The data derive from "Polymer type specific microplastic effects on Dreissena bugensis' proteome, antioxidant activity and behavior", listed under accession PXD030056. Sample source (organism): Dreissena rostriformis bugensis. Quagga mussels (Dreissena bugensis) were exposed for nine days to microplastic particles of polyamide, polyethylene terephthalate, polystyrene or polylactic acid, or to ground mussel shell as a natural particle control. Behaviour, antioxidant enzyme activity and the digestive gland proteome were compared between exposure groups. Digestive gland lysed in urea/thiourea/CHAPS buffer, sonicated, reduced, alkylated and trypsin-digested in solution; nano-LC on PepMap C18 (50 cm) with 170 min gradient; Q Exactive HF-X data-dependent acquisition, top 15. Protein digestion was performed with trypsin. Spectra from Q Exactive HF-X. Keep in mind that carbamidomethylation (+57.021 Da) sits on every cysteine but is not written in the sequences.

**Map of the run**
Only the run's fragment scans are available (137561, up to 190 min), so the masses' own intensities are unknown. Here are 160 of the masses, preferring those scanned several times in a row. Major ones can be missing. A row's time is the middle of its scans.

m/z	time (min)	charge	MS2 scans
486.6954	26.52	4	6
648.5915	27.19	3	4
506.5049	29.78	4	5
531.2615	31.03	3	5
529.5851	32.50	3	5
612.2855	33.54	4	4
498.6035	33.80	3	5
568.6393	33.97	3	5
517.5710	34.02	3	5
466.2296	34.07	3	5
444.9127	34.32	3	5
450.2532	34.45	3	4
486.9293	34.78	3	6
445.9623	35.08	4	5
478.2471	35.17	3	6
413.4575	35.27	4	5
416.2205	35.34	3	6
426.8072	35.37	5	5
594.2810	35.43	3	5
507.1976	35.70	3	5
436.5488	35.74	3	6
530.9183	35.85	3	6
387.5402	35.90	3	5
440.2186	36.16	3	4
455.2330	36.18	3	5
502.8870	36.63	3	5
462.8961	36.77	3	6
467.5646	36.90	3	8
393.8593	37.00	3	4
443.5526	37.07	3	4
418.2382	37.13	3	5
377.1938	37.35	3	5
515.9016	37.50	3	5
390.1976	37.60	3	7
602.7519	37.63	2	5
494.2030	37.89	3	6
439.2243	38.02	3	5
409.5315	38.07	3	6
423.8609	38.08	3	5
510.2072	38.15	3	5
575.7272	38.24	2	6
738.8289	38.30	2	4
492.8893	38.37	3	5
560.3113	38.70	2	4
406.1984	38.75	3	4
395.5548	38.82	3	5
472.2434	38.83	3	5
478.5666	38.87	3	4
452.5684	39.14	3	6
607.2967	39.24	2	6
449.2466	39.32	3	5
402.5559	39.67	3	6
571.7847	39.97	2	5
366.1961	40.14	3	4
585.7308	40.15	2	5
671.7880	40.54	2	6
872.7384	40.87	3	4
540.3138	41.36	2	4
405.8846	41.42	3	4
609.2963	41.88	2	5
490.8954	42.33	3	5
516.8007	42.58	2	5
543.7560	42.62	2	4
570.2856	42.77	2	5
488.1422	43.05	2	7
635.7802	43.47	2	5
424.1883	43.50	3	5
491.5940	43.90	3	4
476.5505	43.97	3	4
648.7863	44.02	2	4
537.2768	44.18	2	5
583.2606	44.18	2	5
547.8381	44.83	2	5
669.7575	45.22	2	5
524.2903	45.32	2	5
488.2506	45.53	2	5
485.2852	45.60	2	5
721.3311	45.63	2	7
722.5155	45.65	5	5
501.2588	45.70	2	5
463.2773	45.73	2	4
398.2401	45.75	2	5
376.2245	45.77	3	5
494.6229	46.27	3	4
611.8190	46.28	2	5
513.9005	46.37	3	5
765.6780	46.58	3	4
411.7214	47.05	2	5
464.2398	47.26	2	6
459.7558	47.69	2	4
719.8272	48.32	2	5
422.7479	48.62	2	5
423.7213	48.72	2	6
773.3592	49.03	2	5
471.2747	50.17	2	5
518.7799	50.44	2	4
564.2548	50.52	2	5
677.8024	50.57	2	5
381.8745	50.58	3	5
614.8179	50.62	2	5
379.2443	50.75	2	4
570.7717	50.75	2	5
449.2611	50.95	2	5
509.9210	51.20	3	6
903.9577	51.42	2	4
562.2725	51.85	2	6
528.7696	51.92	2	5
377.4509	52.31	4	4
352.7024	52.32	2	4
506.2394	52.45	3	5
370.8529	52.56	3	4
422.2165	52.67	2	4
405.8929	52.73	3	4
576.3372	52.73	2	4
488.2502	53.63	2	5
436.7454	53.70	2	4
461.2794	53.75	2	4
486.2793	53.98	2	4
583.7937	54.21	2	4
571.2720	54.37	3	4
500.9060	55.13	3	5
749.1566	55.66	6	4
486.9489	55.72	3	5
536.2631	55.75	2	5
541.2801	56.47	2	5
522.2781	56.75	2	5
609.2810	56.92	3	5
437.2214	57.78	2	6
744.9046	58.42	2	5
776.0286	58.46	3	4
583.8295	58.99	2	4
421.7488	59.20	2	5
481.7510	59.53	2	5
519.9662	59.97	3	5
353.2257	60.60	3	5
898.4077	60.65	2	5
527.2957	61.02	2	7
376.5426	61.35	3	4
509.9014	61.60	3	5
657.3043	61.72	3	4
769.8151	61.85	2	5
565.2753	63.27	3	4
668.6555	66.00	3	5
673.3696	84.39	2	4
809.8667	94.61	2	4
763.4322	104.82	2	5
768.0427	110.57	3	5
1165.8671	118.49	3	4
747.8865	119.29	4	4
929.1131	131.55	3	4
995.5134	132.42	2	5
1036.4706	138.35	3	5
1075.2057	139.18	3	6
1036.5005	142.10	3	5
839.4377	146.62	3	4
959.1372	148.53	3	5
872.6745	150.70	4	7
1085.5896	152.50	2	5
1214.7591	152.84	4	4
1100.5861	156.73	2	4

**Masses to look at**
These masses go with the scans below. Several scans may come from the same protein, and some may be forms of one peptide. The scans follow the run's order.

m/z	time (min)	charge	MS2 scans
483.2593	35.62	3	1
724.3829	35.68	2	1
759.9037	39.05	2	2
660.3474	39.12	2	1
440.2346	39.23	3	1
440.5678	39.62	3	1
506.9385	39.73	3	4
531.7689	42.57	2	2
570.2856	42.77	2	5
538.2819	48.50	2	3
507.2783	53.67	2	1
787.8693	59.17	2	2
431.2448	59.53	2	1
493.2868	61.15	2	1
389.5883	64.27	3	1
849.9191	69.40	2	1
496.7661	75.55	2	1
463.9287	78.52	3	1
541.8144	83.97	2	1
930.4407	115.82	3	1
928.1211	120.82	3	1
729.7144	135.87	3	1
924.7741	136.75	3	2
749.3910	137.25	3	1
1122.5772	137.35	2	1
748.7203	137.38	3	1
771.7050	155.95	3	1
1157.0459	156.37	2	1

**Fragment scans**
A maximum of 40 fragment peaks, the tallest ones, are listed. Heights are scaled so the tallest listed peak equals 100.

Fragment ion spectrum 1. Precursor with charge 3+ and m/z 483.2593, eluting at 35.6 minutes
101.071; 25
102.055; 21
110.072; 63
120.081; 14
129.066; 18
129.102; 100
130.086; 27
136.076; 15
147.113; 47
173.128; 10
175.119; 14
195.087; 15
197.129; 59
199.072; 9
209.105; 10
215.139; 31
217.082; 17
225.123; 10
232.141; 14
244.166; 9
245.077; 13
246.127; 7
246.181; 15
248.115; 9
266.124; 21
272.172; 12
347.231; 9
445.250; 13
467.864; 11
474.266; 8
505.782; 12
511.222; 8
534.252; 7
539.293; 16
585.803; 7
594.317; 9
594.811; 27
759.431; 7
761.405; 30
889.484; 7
Fragment matches:
ion	m/z
Q immonium	101.071
a1	102.055
y1-H2O	129.102
y1-NH3	130.086
y1	147.113
a2	215.139
b2-H2O	225.123
y2	246.181
y3	347.231
y8++	445.250
y10++	539.293
y11-H2O++	594.317
y11-NH3++	594.811
y7	761.405
Peptide: EIQSTKGEEVTVK
Certainty: secure
From: Myosin heavy chain (DPMN_036159, A0A9D4MD52, Dreissena polymorpha)

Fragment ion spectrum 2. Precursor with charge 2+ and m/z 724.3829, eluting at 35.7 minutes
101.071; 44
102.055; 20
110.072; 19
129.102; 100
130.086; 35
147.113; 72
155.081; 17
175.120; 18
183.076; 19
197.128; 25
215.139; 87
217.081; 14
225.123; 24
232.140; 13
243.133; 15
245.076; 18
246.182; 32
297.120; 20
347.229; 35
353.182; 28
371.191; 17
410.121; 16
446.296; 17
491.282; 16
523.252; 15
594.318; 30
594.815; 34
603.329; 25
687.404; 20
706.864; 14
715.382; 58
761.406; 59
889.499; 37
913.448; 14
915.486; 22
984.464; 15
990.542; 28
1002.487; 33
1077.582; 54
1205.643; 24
Same neutral mass as scan 1, in a different charge state and at about the same time. Shared peaks include that scan's y1, y2, y3 and y7.
Fragment matches:
ion	m/z
Q immonium	101.071
a1	102.055
y1-H2O	129.102
y1-NH3	130.086
y1	147.113
a2	215.139
b2-H2O	225.123
b2	243.133
y2	246.182
y3	347.229
b3-H2O	353.182
b3	371.191
y4	446.296
y11-H2O++	594.318
y11-NH3++	594.815
y11++	603.329
parent-H2O++	715.382
y7	761.406
y8	889.499
b9-H2O	984.464
y9	990.542
b9	1002.487
y10	1077.582
y11	1205.643
Peptide: EIQSTKGEEVTVK
Certainty: secure
From: Myosin heavy chain (DPMN_036159, A0A9D4MD52, Dreissena polymorpha)

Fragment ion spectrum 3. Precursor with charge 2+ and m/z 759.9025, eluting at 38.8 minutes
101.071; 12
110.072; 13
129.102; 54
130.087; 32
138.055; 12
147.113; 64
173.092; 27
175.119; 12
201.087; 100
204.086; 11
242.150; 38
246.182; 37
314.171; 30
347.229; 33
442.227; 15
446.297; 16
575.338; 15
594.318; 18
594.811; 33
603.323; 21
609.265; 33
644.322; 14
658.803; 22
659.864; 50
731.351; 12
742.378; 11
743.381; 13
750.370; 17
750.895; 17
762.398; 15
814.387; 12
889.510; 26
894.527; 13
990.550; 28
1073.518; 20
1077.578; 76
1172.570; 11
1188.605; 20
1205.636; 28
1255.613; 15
Relative to scan 1, the neutral mass is about 71.03 Da heavier. The peaks in common include that scan's y1, y2 and y3.
Fragment matches:
ion	m/z
Q immonium	101.071
y1-H2O	129.102
y1-NH3	130.087
y1	147.113
a2	173.092
b2	201.087
int IQ	242.150
y2	246.182
b3	314.171
y3	347.229
b4	442.227
y4	446.297
y5	575.338
y11-H2O++	594.318
y11-NH3++	594.811
y11++	603.323
y12++	659.864
parent-H2O++	750.895
y9	990.550
b10	1073.518
y10	1077.578
b11	1172.570
y11-NH3	1188.605
y11	1205.636
b12-H2O	1255.613
Peptide: AEIQSTKGEEVTVK
Certainty: secure
From: Myosin heavy chain (DPMN_036159, A0A9D4MD52, Dreissena polymorpha)

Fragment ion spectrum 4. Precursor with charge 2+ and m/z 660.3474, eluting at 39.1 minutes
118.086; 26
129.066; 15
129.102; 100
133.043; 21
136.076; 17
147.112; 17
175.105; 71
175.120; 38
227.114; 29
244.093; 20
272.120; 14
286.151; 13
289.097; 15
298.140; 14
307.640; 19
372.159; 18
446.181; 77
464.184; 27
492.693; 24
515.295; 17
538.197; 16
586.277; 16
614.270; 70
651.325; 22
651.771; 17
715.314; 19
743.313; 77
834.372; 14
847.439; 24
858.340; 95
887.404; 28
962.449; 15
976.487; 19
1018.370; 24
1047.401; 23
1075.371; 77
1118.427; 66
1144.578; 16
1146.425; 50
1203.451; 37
Fragment matches:
ion	m/z
y1	175.120
b2-NH3	227.114
y2-H2O	286.151
parent-NH3++	651.325
b7	847.439
y8	976.487
b10	1144.578
Peptide: SRVTFQQPAER as its M+1 isotope
Certainty: favoured
From: Myosin heavy chain (DPMN_036159, A0A9D4MD52, Dreissena polymorpha), if the peptide is right

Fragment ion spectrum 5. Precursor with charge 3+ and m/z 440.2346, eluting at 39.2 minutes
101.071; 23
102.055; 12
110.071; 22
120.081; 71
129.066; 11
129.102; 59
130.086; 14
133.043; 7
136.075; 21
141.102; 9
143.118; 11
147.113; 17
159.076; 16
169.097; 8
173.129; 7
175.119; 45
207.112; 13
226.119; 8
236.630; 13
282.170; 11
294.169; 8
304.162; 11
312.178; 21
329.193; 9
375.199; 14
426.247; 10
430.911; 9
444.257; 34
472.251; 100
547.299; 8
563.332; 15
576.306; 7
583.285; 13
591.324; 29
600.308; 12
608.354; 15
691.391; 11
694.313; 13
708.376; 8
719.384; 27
Fragment matches:
ion	m/z
Q immonium	101.071
E immonium	102.055
F immonium	120.081
int PA-CO	141.102
int PA	169.097
y1	175.119
int QP	226.119
y4++	236.630
y2	304.162
y3	375.199
b4-H2O	426.247
b4	444.257
y4	472.251
a5	563.332
y5-NH3	583.285
b5	591.324
y5	600.308
a6	691.391
b6	719.384
Peptide: SRVTFQQPAER
Certainty: secure
From: Myosin heavy chain (DPMN_036159, A0A9D4MD52, Dreissena polymorpha)

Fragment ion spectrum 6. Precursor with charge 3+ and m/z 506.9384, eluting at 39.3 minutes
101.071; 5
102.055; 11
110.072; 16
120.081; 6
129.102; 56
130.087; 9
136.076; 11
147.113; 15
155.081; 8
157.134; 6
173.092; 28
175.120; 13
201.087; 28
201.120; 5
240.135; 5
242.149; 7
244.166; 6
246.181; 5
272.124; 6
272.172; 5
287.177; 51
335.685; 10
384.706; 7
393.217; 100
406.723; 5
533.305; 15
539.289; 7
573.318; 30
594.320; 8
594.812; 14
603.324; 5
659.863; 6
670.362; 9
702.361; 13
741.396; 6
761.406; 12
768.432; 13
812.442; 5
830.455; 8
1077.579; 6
Same neutral mass as scan 3, at another charge and at about the same time. Recurring here: scan 3's b2, y1, y2, y10, y11++ and y12++.
Fragment matches:
ion	m/z
Q immonium	101.071
E immonium	102.055
y1-H2O	129.102
y1-NH3	130.087
y1	147.113
a2	173.092
b2	201.087
y2	246.181
y10++	539.289
y11-H2O++	594.320
y11-NH3++	594.812
y11++	603.324
y12++	659.863
y7	761.406
y10	1077.579
Peptide: AEIQSTKGEEVTVK
Certainty: probable
From: Myosin heavy chain (DPMN_036159, A0A9D4MD52, Dreissena polymorpha)

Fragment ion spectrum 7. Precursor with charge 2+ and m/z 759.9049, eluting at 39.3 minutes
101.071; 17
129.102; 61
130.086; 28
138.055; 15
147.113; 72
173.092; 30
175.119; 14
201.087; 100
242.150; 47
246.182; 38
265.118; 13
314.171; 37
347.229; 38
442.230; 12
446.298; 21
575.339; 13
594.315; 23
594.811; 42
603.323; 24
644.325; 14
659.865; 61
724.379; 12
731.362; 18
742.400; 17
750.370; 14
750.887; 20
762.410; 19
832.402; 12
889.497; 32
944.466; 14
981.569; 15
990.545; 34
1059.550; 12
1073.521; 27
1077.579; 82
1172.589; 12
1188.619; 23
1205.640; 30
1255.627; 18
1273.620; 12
The same neutral mass as scan 6, at another charge and at about the same time. Recurring here: scan 6's b2, y1, y2, y10, y11++ and y12++.
Fragment matches:
ion	m/z
Q immonium	101.071
y1-H2O	129.102
y1-NH3	130.086
y1	147.113
a2	173.092
b2	201.087
int IQ	242.150
y2	246.182
b3	314.171
y3	347.229
b4	442.230
y4	446.298
y5	575.339
y11-H2O++	594.315
y11-NH3++	594.811
y11++	603.323
y12++	659.865
y13++	724.379
y8	889.497
b9	944.466
y9	990.545
b10	1073.521
y10	1077.579
b11	1172.589
y11-NH3	1188.619
y11	1205.640
b12-H2O	1255.627
b12	1273.620
Peptide: AEIQSTKGEEVTVK
Certainty: secure
From: Myosin heavy chain (DPMN_036159, A0A9D4MD52, Dreissena polymorpha)

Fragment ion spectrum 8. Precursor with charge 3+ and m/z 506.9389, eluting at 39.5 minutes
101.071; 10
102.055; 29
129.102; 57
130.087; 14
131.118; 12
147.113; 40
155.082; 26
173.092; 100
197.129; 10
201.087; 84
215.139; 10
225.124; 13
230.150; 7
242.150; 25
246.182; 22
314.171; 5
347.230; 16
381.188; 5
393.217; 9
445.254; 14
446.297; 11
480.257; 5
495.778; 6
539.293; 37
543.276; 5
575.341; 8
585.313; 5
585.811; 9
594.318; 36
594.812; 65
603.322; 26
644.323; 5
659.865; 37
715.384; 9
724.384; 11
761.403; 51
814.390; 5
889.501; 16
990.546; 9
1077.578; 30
Same neutral mass as scan 7, at another charge and at about the same time. Shared peaks include scan 7's y4, y5, y8, y9, y10, y11++, y12++ and y13++.
Fragment matches:
ion	m/z
Q immonium	101.071
E immonium	102.055
y1-H2O	129.102
y1-NH3	130.087
y1	147.113
a2	173.092
b2	201.087
y4-NH3++	215.139
int TK	230.150
int IQ	242.150
y2	246.182
b3	314.171
y3	347.230
y8++	445.254
y4	446.297
y9++	495.778
y10++	539.293
y5	575.341
y11-H2O++	594.318
y11-NH3++	594.812
y11++	603.322
y12++	659.865
y13-H2O++	715.384
y13++	724.384
y7	761.403
y8	889.501
y9	990.546
y10	1077.578
Peptide: AEIQSTKGEEVTVK
Certainty: secure
From: Myosin heavy chain (DPMN_036159, A0A9D4MD52, Dreissena polymorpha)

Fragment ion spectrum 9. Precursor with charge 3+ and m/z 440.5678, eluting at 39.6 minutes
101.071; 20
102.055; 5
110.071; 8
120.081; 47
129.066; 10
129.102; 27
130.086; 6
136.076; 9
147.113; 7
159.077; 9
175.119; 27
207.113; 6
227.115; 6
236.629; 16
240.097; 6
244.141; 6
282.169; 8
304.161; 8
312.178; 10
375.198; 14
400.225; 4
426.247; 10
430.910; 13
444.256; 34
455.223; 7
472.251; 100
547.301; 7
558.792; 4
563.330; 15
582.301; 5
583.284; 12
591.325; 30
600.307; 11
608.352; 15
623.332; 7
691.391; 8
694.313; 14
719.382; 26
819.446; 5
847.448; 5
Fragment matches:
ion	m/z
Q immonium	101.071
E immonium	102.055
F immonium	120.081
y1	175.119
b2-NH3	227.115
y4++	236.629
b2	244.141
y2	304.161
y3	375.198
b4-H2O	426.247
b4	444.256
y4-NH3	455.223
y4	472.251
a5	563.330
y5-H2O	582.301
y5-NH3	583.284
b5	591.325
y5	600.307
a6	691.391
b6	719.382
a7	819.446
b7	847.448
Peptide: SRVTFQQPAER as its M+1 isotope
Certainty: secure
From: Myosin heavy chain (DPMN_036159, A0A9D4MD52, Dreissena polymorpha)

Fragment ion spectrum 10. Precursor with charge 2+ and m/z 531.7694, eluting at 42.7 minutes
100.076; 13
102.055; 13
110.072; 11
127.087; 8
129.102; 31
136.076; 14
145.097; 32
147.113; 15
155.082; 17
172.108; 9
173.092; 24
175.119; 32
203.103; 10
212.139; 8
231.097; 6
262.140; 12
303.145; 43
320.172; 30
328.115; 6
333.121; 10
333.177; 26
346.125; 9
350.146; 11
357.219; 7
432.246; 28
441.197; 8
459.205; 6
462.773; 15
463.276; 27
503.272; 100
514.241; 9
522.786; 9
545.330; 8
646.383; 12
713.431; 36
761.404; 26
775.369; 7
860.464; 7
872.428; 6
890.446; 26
Fragment matches:
ion	m/z
a2	145.097
b2-H2O	155.082
b2	173.092
y1	175.119
y8-H2O	872.428
y8	890.446
Peptide: TAAGQQLMSR
Certainty: outside chance
From: Zinc finger CCCH domain-containing protein 14 (DPMN_094840, A0A9D4L6U1, Dreissena polymorpha), if the peptide is right

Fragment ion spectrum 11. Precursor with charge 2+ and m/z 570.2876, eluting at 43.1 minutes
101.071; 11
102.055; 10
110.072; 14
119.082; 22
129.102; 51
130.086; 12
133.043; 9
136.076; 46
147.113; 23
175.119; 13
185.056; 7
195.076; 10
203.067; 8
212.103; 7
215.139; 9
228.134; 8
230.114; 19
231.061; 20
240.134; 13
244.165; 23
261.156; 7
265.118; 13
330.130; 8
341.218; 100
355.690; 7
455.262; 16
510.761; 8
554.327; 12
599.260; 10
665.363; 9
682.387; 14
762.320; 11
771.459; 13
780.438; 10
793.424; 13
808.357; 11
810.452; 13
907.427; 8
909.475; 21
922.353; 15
Fragment matches:
ion	m/z
Q immonium	101.071
y1-H2O	129.102
y1-NH3	130.086
y1	147.113
a2	203.067
int NP	212.103
int VQ	228.134
b2	231.061
y2	244.165
b3	330.130
y3	341.218
y4	455.262
y5	554.327
y6-NH3	665.363
y6	682.387
y7-NH3	793.424
y7	810.452
Peptide: DDVQQVNPPK
Certainty: secure
From: Myosin heavy chain (DPMN_036159, A0A9D4MD52, Dreissena polymorpha)

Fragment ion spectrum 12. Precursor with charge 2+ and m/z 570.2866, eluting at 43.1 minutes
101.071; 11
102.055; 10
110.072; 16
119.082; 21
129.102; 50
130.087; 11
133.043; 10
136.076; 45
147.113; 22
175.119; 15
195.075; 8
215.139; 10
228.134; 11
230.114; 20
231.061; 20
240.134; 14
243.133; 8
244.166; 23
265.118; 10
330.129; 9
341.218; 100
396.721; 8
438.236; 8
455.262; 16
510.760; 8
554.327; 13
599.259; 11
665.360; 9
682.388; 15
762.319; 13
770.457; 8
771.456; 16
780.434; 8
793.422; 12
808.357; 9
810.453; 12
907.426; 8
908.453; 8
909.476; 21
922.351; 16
The same precursor as scan 11 and at about the same time. Recurring here: scan 11's b3, y1, y2, y3, y4, y5, y6 and y7.
Fragment matches:
ion	m/z
Q immonium	101.071
y1-H2O	129.102
y1-NH3	130.087
y1	147.113
int VQ	228.134
b2	231.061
y2	244.166
b3	330.129
y3	341.218
y4-NH3	438.236
y4	455.262
y5	554.327
y6-NH3	665.360
y6	682.388
y7-NH3	793.422
y7	810.453
Peptide: DDVQQVNPPK
Certainty: secure
From: Myosin heavy chain (DPMN_036159, A0A9D4MD52, Dreissena polymorpha)

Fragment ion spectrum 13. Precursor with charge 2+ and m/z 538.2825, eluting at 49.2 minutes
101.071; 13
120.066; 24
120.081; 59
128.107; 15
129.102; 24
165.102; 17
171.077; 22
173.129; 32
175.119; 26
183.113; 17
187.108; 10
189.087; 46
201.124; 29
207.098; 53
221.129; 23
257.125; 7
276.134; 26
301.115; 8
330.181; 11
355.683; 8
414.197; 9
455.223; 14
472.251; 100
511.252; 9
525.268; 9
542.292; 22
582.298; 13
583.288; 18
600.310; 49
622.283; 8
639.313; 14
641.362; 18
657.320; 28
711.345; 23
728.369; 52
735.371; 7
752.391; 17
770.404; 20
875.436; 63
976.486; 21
Compared with scan 5, this peptide measures about 243.13 Da lighter. Recurring here: that scan's y1, y4 and y5. Shifted by that mass: scan 5's b4 to 201.124 (b2 here).
Fragment matches:
ion	m/z
Q immonium	101.071
F immonium	120.081
a2	173.129
y1	175.119
b2-H2O	183.113
b2	201.124
int QQ	257.125
int FQ	276.134
b3-H2O	330.181
y6-H2O++	355.683
y4-NH3	455.223
y4	472.251
y5-H2O	582.298
y5-NH3	583.288
y5	600.310
y6-NH3	711.345
y6	728.369
y7	875.436
y8	976.486
Peptide: VTFQQPAER
Certainty: secure
From: Myosin heavy chain (DPMN_036159, A0A9D4MD52, Dreissena polymorpha)

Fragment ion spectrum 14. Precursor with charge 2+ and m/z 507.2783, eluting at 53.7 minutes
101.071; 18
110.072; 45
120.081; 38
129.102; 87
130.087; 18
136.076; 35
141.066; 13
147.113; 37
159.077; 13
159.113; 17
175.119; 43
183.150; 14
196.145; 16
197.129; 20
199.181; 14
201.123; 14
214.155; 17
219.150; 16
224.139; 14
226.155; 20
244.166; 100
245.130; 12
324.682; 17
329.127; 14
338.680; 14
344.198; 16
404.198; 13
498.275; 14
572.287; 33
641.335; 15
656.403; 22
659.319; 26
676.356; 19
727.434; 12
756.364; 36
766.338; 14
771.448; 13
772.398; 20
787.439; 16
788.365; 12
Fragment matches:
ion	m/z
a1	101.071
y1-H2O	129.102
y1-NH3	130.087
y1	147.113
a2	214.155
b2-H2O	224.139
y2-H2O	226.155
y2	244.166
int PAC	329.127
y3	404.198
parent-H2O++	498.275
y5	572.287
y6	659.319
y7	772.398
Peptide: QLLSPACPK
Certainty: secure
From: Myosin heavy chain (DPMN_036159, A0A9D4MD52, Dreissena polymorpha)

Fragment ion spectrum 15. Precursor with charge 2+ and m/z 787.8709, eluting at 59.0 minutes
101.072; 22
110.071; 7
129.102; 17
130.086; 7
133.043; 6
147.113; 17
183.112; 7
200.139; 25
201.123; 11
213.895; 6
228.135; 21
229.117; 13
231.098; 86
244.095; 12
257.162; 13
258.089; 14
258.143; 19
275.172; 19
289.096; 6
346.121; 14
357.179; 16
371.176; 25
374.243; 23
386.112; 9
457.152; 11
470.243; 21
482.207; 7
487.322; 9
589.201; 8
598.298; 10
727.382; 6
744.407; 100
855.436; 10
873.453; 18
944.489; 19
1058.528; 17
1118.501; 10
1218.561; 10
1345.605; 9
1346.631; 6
Fragment matches: no ion series assigned
Peptide: no confident match

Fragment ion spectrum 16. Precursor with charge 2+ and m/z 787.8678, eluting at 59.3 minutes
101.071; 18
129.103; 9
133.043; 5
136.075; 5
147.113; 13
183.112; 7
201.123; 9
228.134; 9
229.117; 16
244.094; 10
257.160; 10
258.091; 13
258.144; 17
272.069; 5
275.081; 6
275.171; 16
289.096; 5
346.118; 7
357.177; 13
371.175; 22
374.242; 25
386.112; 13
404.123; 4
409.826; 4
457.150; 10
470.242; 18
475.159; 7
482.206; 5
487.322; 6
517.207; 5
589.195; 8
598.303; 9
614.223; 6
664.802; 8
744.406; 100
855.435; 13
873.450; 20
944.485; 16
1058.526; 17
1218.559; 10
Fragment matches: no ion series assigned
Peptide: unassigned

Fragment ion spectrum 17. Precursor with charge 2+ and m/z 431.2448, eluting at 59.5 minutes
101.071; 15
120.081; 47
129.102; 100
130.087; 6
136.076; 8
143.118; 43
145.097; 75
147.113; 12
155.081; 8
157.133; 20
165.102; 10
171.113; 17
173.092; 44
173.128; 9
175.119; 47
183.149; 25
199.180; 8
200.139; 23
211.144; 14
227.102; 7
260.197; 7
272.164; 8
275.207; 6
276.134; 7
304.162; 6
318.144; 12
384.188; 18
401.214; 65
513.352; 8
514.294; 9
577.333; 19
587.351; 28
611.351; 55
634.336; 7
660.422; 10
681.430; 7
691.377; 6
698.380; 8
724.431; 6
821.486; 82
Fragment matches:
ion	m/z
y1-H2O	129.102
y1-NH3	130.087
Y immonium	136.076
a2	143.118
y1	147.113
b2	171.113
y2	260.197
y5	577.333
y6	691.377
Peptide: GLNPGYLK
Certainty: probable
From: Uncharacterized protein (DPMN_130407, A0A9D4H4M4, Dreissena polymorpha)

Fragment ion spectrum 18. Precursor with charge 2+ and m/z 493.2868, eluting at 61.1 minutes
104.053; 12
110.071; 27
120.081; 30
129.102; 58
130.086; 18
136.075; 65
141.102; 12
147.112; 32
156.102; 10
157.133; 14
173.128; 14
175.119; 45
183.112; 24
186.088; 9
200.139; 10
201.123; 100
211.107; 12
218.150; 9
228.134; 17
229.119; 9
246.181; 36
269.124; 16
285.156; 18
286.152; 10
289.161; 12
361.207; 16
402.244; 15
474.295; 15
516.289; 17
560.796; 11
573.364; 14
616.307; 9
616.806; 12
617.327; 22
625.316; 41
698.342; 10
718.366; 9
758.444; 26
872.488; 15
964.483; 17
Fragment matches:
ion	m/z
y1-H2O	129.102
y1-NH3	130.086
y1	147.112
a2	200.139
b2-NH3	211.107
b2	228.134
y2	246.181
b3	285.156
y3	361.207
y4	474.295
y5	573.364
y7	758.444
y8	872.488
Peptide: LNGQVLDVK
Certainty: secure
From: RRM domain-containing protein (DPMN_175726, A0A9D4E723, Dreissena polymorpha)

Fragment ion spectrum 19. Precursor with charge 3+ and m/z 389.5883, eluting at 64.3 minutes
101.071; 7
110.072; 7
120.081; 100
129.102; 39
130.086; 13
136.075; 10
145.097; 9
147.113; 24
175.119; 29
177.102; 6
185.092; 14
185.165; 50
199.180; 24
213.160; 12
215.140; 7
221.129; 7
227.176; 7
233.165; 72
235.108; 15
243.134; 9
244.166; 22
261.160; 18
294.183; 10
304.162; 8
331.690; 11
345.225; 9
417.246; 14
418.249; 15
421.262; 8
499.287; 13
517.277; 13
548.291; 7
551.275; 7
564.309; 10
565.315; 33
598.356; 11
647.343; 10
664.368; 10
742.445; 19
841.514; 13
Fragment matches:
ion	m/z
y1-H2O	129.102
y1-NH3	130.086
y1	147.113
a2	185.165
b2	213.160
y2	244.166
y8++	421.262
y7	742.445
y8	841.514
Peptide: VIIVGLKAEPK
Certainty: secure
From: Glycosyl hydrolase family 31 C-terminal domain-containing protein (DPMN_094358, A0A9D4L5C8, Dreissena polymorpha)

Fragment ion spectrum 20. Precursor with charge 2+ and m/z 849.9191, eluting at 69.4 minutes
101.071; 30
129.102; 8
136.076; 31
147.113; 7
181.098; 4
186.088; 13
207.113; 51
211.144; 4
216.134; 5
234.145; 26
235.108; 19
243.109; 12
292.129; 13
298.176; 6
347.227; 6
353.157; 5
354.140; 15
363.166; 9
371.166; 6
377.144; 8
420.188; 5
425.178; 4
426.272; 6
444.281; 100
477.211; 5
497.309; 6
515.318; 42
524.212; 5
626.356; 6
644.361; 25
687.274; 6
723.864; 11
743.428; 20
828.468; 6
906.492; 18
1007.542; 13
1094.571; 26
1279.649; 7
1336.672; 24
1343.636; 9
Fragment matches:
ion	m/z
Q immonium	101.071
y1-H2O	129.102
Y immonium	136.076
y1	147.113
int QG	186.088
a2	207.113
int PL	211.144
y2-H2O	216.134
y2	234.145
b2	235.108
int QGG	243.109
int YQ	292.129
int PLS	298.176
y3	347.227
b3	363.166
int QGGQ	371.166
b4	420.188
y4-H2O	426.272
y4	444.281
b5	477.211
y5-H2O	497.309
y5	515.318
y6-H2O	626.356
y6	644.361
y14-H2O++	723.864
y7	743.428
y8	906.492
y9	1007.542
y10	1094.571
y12	1279.649
y13	1336.672
Peptide: AYQGGQSTYVEAPLSK
Certainty: secure
From: Glycosyl hydrolase family 31 C-terminal domain-containing protein (DPMN_094358, A0A9D4L5C8, Dreissena polymorpha)

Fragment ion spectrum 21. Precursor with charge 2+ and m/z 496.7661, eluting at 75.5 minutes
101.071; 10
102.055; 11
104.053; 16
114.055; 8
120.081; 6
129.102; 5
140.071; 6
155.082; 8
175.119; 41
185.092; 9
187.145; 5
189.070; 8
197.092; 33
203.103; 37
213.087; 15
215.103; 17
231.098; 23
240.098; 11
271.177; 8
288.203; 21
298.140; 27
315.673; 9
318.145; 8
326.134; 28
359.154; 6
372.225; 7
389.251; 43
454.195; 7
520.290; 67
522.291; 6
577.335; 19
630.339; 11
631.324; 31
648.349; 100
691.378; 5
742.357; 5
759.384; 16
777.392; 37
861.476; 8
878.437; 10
Fragment matches:
ion	m/z
M immonium	104.053
y1-H2O	129.102
b2	189.070
y5	577.335
y6	691.378
y8	861.476
Peptide: MGLNPGYLK
Certainty: probable
From: Uncharacterized protein (DPMN_130407, A0A9D4H4M4, Dreissena polymorpha)

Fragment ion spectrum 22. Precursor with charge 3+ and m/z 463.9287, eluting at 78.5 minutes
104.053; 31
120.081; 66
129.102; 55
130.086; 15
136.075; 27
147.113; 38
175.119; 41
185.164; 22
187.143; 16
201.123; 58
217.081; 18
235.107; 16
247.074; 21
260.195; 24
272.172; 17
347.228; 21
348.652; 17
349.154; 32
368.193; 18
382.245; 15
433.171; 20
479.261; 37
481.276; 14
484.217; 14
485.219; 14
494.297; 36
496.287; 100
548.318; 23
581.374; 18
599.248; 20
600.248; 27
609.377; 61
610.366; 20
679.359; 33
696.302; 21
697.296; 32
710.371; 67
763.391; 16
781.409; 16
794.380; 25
Fragment matches:
ion	m/z
F immonium	120.081
y1-H2O	129.102
y1-NH3	130.086
y1	147.113
int SI	201.123
int TD	217.081
int FS	235.107
y2	260.195
y3	347.228
int PGVN	368.193
b4	382.245
b5-NH3	479.261
int PGVNI	481.276
y4	494.297
b5	496.287
a6	581.374
b6	609.377
y6	710.371
y7-H2O	763.391
y7	781.409
Peptide: KPGVNIATDFSIK
Certainty: secure
From: Glycosyl hydrolase family 31 C-terminal domain-containing protein (DPMN_094358, A0A9D4L5C8, Dreissena polymorpha)

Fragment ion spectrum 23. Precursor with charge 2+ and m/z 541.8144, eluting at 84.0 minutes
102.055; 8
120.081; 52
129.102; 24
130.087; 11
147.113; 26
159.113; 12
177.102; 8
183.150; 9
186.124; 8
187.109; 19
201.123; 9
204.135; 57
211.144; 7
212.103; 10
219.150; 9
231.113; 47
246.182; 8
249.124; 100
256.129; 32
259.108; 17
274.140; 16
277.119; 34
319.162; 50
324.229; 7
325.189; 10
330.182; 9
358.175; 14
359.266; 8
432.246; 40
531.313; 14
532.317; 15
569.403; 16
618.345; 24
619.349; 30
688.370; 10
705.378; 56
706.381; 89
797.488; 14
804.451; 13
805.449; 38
Fragment matches:
ion	m/z
y1-H2O	129.102
y1-NH3	130.087
y1	147.113
y2	246.182
y3	359.266
y5	569.403
y7	797.488
Peptide: DGLNNPILVK
Certainty: probable
From: Ig-like domain-containing protein (DPMN_086709, A0A9D4KST9, Dreissena polymorpha)
Looks chimeric with: EFVSSVLDGK [z=2] - y2 204.135, b2 277.119, y3 319.162, y4 432.246, y5 531.313, y6 618.345, y7 705.378, y8 804.451

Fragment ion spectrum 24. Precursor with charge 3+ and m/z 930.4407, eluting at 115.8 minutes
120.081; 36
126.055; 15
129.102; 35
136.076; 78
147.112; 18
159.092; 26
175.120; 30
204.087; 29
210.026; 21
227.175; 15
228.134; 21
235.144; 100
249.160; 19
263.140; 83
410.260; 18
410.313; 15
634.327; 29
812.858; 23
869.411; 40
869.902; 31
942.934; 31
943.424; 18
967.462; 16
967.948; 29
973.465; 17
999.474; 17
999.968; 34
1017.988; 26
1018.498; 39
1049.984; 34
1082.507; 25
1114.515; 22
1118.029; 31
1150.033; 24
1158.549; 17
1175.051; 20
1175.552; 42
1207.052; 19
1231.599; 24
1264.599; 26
Fragment matches:
ion	m/z
F immonium	120.081
Y immonium	136.076
y1	175.120
int LN	228.134
a2	235.144
b2	263.140
y5	634.327
y13++	812.858
y14++	869.411
y15++	942.934
y16++	999.474
y16++ 13C	999.968
y17-CH4SO++	1017.988
y17-CH4SO++ 13C	1018.498
y17++	1049.984
y18++	1114.515
y19-CH4SO++	1118.029
y19++	1150.033
y20-CH4SO++	1175.051
y20-CH4SO++ 13C	1175.552
y20++	1207.052
Peptide: VYLNAETLM(ox)LNIQDEEFDRSSER as its M+1 isotope
Certainty: secure
From: Uncharacterized protein (DPMN_130407, A0A9D4H4M4, Dreissena polymorpha)

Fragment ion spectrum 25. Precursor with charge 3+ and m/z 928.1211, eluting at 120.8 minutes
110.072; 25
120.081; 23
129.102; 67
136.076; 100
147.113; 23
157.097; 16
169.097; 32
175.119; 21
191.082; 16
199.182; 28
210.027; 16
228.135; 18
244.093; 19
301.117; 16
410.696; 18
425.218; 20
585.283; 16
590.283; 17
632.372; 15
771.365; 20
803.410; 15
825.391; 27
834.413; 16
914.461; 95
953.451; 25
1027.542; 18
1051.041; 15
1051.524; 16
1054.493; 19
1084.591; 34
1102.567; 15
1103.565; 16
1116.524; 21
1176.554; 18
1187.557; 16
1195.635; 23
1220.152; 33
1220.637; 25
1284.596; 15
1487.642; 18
Fragment matches:
ion	m/z
H immonium	110.072
F immonium	120.081
Y immonium	136.076
y1	175.119
int ADN	301.117
b7++	425.218
y6	825.391
y7	953.451
y8	1116.524
y9	1187.557
Peptide: KLEM(ox)PPHLFSVADNAYQYMLQDR
Certainty: probable
From: Myosin heavy chain (DPMN_036159, A0A9D4MD52, Dreissena polymorpha)
Looks chimeric with: KYNLLPEDYRPLPDDGYGAGDYPALPNIGEEQK [z=4] - y1 147.113, y5 590.283, b5 632.372, y8 914.461, y9 1027.542, y11 1195.635

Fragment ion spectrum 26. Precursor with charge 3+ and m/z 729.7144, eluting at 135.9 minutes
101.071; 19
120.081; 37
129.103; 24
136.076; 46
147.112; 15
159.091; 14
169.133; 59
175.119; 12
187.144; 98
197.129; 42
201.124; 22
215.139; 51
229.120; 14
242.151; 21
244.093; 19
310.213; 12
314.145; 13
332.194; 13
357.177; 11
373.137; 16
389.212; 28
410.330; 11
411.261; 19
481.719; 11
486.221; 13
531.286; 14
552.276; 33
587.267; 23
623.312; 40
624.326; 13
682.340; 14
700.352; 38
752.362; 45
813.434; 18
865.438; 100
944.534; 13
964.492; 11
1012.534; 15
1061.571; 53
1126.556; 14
Fragment matches:
ion	m/z
Q immonium	101.071
y1-H2O	129.103
Y immonium	136.076
y1	147.112
a2	187.144
b2-H2O	197.129
y2-NH3	201.124
b2	215.139
int QI	242.151
int DQ	244.093
int PVL	310.213
int QAN	314.145
y3	332.194
int DQI	357.177
int EDQ	373.137
y4	389.212
int LEDQ	486.221
y10++	531.286
y5	552.276
b5	587.267
y6	623.312
b6-H2O	682.340
b6	700.352
y7	752.362
b7	813.434
y8	865.438
y9	964.492
b9	1012.534
y10	1061.571
b10	1126.556
Peptide: TLEDQIIQANPVLEAYGNAK
Certainty: secure
From: Myosin heavy chain (DPMN_036159, A0A9D4MD52, Dreissena polymorpha)

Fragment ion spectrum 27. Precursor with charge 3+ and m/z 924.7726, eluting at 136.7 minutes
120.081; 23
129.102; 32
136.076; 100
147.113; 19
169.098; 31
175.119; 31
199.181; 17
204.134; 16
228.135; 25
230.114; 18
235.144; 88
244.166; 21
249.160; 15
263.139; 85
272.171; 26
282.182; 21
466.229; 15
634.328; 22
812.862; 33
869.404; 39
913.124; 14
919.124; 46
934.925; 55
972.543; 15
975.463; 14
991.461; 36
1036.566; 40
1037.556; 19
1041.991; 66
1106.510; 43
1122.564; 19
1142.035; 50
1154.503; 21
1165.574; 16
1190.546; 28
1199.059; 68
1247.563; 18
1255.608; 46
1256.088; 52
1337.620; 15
Fragment matches:
ion	m/z
F immonium	120.081
Y immonium	136.076
y1	175.119
int LN	228.135
a2	235.144
b2	263.139
y5	634.328
y13++	812.862
y14++	869.404
y15++	934.925
y16++	991.461
y17++	1041.991
y18++	1106.510
y19++	1142.035
y9	1154.503
y20-NH3++	1190.546
y20++	1199.059
y21++	1255.608
Peptide: VYLNAETLMLNIQDEEFDRSSER
Certainty: secure
From: Uncharacterized protein (DPMN_130407, A0A9D4H4M4, Dreissena polymorpha)

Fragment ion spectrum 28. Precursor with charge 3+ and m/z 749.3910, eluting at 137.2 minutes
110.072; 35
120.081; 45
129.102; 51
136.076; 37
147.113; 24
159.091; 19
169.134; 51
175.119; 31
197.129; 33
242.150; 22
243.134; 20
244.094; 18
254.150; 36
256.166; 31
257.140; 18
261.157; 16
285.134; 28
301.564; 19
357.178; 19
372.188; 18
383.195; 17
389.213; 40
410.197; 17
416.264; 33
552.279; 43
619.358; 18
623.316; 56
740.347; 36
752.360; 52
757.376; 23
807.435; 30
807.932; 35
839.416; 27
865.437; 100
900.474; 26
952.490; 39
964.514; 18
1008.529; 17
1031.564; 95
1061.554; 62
Fragment matches:
ion	m/z
y1-H2O	129.102
Y immonium	136.076
y1	147.113
int PV-CO	169.134
int PV	197.129
int QI	242.150
int LE	243.134
int DQ	244.094
b3-H2O	254.150
int DQI	357.178
y4-NH3	372.188
b4-H2O	383.195
y4	389.213
y5	552.279
y6	623.316
b7-NH3	740.347
y7	752.360
b7	757.376
y8	865.437
y9	964.514
y10	1061.554
Peptide: GTLEDQIIQANPVLEAYGNAK as its M+2 isotope
Certainty: probable
From: Myosin heavy chain (DPMN_036159, A0A9D4MD52, Dreissena polymorpha)

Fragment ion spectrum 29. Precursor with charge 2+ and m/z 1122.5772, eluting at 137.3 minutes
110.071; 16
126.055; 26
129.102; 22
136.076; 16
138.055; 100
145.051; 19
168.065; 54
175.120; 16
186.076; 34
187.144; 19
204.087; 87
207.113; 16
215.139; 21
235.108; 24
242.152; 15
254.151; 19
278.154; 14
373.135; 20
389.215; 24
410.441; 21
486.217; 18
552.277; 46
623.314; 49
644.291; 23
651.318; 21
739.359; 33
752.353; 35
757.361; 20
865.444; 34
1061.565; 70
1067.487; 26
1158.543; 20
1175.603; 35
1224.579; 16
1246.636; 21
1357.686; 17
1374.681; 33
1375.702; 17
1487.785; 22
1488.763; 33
Against scan 26, this peptide measures about 57.02 Da heavier. Recurring here: that scan's y4, y5, y6, y7, y8 and y10. Shifted by that mass: scan 26's b5 to 644.291 (b6 here), b6 to 757.361 (b7 here).
Fragment matches:
ion	m/z
y1-H2O	129.102
Y immonium	136.076
int TL-CO	187.144
int AY-CO	207.113
int TL	215.139
int AY	235.108
int QI	242.152
b3-H2O	254.151
int EDQ	373.135
y4	389.215
int LEDQ	486.217
y5	552.277
y6	623.314
b6	644.291
b7-H2O	739.359
y7	752.353
b7	757.361
y8	865.444
y10	1061.565
y11	1175.603
y12	1246.636
y13-NH3	1357.686
y13	1374.681
y14	1487.785
Peptide: GTLEDQIIQANPVLEAYGNAK
Certainty: secure
From: Myosin heavy chain (DPMN_036159, A0A9D4MD52, Dreissena polymorpha)

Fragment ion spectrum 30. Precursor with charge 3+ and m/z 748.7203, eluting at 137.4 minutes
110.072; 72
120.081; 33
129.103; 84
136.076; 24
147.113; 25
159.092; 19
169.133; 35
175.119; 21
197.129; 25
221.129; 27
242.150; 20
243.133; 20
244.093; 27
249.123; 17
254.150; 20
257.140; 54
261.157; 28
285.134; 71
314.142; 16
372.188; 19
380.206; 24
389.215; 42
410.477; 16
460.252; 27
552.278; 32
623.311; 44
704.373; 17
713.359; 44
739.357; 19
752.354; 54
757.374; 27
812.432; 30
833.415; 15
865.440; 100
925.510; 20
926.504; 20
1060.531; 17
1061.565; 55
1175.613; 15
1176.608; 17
The same neutral mass as scan 29, at another charge and at about the same time. Recurring here: scan 29's b7, y4, y5, y6, y7, y8, y10 and y11.
Fragment matches:
ion	m/z
y1-H2O	129.103
Y immonium	136.076
y1	147.113
b3-H2O	254.150
y4-NH3	372.188
y4	389.215
y5	552.278
y6	623.311
b7-H2O	739.357
y7	752.354
b7	757.374
y8	865.440
y10	1061.565
y11	1175.613
y11 13C	1176.608
Peptide: GTLEDQIIQANPVLEAYGNAK
Certainty: probable
From: Myosin heavy chain (DPMN_036159, A0A9D4MD52, Dreissena polymorpha)

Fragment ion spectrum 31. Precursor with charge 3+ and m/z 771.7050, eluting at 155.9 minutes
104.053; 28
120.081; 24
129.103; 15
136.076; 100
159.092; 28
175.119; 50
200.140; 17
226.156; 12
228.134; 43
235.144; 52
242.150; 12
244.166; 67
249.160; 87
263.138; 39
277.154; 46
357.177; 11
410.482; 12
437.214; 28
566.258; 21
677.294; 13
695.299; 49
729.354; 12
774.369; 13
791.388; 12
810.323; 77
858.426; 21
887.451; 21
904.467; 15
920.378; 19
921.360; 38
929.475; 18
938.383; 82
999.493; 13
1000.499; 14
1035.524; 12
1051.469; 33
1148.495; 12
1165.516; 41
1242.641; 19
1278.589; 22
Against scan 27, this peptide measures about 459.20 Da lighter. Shared peaks include that scan's b2 and y1. Moved by the same mass: that scan's y9 to 695.299 (y5 here).
Fragment matches:
ion	m/z
M immonium	104.053
F immonium	120.081
Y immonium	136.076
y1	175.119
int LN-CO	200.140
int LN	228.134
a2	235.144
int IQ	242.150
int YL-CO	249.160
b2	263.138
int YL	277.154
int IQD	357.177
y3	437.214
y4	566.258
y5-H2O	677.294
y5	695.299
b7-NH3	774.369
b7	791.388
y6	810.323
b8-NH3	887.451
b8	904.467
y7-H2O	920.378
y7-NH3	921.360
y7	938.383
b9	1035.524
y8	1051.469
y9-NH3	1148.495
y9	1165.516
y10	1278.589
Peptide: VYLNAETLMLNIQDEEFDR
Certainty: secure
From: Uncharacterized protein (DPMN_130407, A0A9D4H4M4, Dreissena polymorpha)

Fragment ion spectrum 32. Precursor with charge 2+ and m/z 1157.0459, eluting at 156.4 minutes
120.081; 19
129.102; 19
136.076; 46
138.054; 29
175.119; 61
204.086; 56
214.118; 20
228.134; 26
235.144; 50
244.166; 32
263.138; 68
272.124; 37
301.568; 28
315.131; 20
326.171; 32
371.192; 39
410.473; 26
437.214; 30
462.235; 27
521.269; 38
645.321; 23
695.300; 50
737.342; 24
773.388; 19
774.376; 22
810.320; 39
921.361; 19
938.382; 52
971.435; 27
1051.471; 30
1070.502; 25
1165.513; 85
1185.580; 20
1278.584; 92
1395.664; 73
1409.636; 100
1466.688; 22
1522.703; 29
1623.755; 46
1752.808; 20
The same neutral mass as scan 31, at another charge and at about the same time. The peaks in common include that scan's y1, y3, y5, y6, y7, y8, y9 and y10.
Fragment matches:
ion	m/z
F immonium	120.081
Y immonium	136.076
y1	175.119
int LN	228.134
a2	235.144
b2	263.138
int NAE	315.131
y3	437.214
int YLNA	462.235
y5	695.300
b7-H2O	773.388
b7-NH3	774.376
y6	810.320
y7-NH3	921.361
y7	938.382
y8	1051.471
y9	1165.513
y10	1278.584
y11	1409.636
y12	1522.703
y13	1623.755
y14	1752.808
Peptide: VYLNAETLMLNIQDEEFDR
Certainty: probable
From: Uncharacterized protein (DPMN_130407, A0A9D4H4M4, Dreissena polymorpha)

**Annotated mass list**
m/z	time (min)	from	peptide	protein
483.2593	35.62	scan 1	EIQSTKGEEVTVK	Myosin heavy chain (A0A9D4MD52)
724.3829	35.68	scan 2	EIQSTKGEEVTVK	Myosin heavy chain (A0A9D4MD52)
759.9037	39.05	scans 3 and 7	AEIQSTKGEEVTVK	Myosin heavy chain (A0A9D4MD52)
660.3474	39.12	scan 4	SRVTFQQPAER as its M+1 isotope (uncertain)	Myosin heavy chain (A0A9D4MD52), if the peptide is right
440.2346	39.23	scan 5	SRVTFQQPAER	Myosin heavy chain (A0A9D4MD52)
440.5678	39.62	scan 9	SRVTFQQPAER as its M+1 isotope	Myosin heavy chain (A0A9D4MD52)
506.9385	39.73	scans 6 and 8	AEIQSTKGEEVTVK	Myosin heavy chain (A0A9D4MD52)
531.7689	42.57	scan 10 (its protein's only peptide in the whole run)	TAAGQQLMSR (only a guess)	Zinc finger CCCH domain-containing protein 14 (A0A9D4L6U1), if the peptide is right (rests on one peptide)
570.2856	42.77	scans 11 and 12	DDVQQVNPPK	Myosin heavy chain (A0A9D4MD52)
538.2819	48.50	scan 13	VTFQQPAER	Myosin heavy chain (A0A9D4MD52)
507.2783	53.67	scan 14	QLLSPACPK	Myosin heavy chain (A0A9D4MD52)
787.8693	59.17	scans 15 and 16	unknown	-
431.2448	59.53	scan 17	GLNPGYLK	Uncharacterized protein (A0A9D4H4M4)
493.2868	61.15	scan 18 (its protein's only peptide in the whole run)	LNGQVLDVK	RRM domain-containing protein (A0A9D4E723) (rests on one peptide)
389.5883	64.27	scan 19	VIIVGLKAEPK	Glycosyl hydrolase family 31 C-terminal domain-containing protein (A0A9D4L5C8)
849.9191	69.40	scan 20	AYQGGQSTYVEAPLSK	Glycosyl hydrolase family 31 C-terminal domain-containing protein (A0A9D4L5C8)
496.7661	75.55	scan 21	MGLNPGYLK	Uncharacterized protein (A0A9D4H4M4)
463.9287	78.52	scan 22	KPGVNIATDFSIK	Glycosyl hydrolase family 31 C-terminal domain-containing protein (A0A9D4L5C8)
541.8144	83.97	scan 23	DGLNNPILVK	Ig-like domain-containing protein (A0A9D4KST9)
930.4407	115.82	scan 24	VYLNAETLM(ox)LNIQDEEFDRSSER as its M+1 isotope	Uncharacterized protein (A0A9D4H4M4)
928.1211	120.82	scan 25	KLEM(ox)PPHLFSVADNAYQYMLQDR	Myosin heavy chain (A0A9D4MD52)
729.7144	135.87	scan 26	TLEDQIIQANPVLEAYGNAK	Myosin heavy chain (A0A9D4MD52)
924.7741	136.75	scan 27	VYLNAETLMLNIQDEEFDRSSER	Uncharacterized protein (A0A9D4H4M4)
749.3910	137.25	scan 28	GTLEDQIIQANPVLEAYGNAK as its M+2 isotope	Myosin heavy chain (A0A9D4MD52)
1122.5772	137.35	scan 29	GTLEDQIIQANPVLEAYGNAK	Myosin heavy chain (A0A9D4MD52)
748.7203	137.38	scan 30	GTLEDQIIQANPVLEAYGNAK	Myosin heavy chain (A0A9D4MD52)
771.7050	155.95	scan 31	VYLNAETLMLNIQDEEFDR	Uncharacterized protein (A0A9D4H4M4)
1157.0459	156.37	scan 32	VYLNAETLMLNIQDEEFDR	Uncharacterized protein (A0A9D4H4M4)

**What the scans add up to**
- Scans 1, 2, 3, 5, 6, 7, 8, 9, 11, 12, 13, 14, 25, 26, 28, 29 and 30: 9 peptides of Myosin heavy chain (DPMN_036159, A0A9D4MD52, Dreissena polymorpha). These scans cover residues 48-61, 74-83, 147-169, 222-242, 279-289 and 296-304 of its 539 residues. Scan 4 may belong here too.
- Scans 17, 21, 24, 27, 31 and 32: 4 peptides of Uncharacterized protein (DPMN_130407, A0A9D4H4M4, Dreissena polymorpha). These scans cover residues 1-9 and 30-52 of its 60 residues.
- Scans 19, 20 and 22: 3 peptides of Glycosyl hydrolase family 31 C-terminal domain-containing protein (DPMN_094358, A0A9D4L5C8, Dreissena polymorpha). These scans cover residues 91-106, 198-208 and 236-248 of its 250 residues.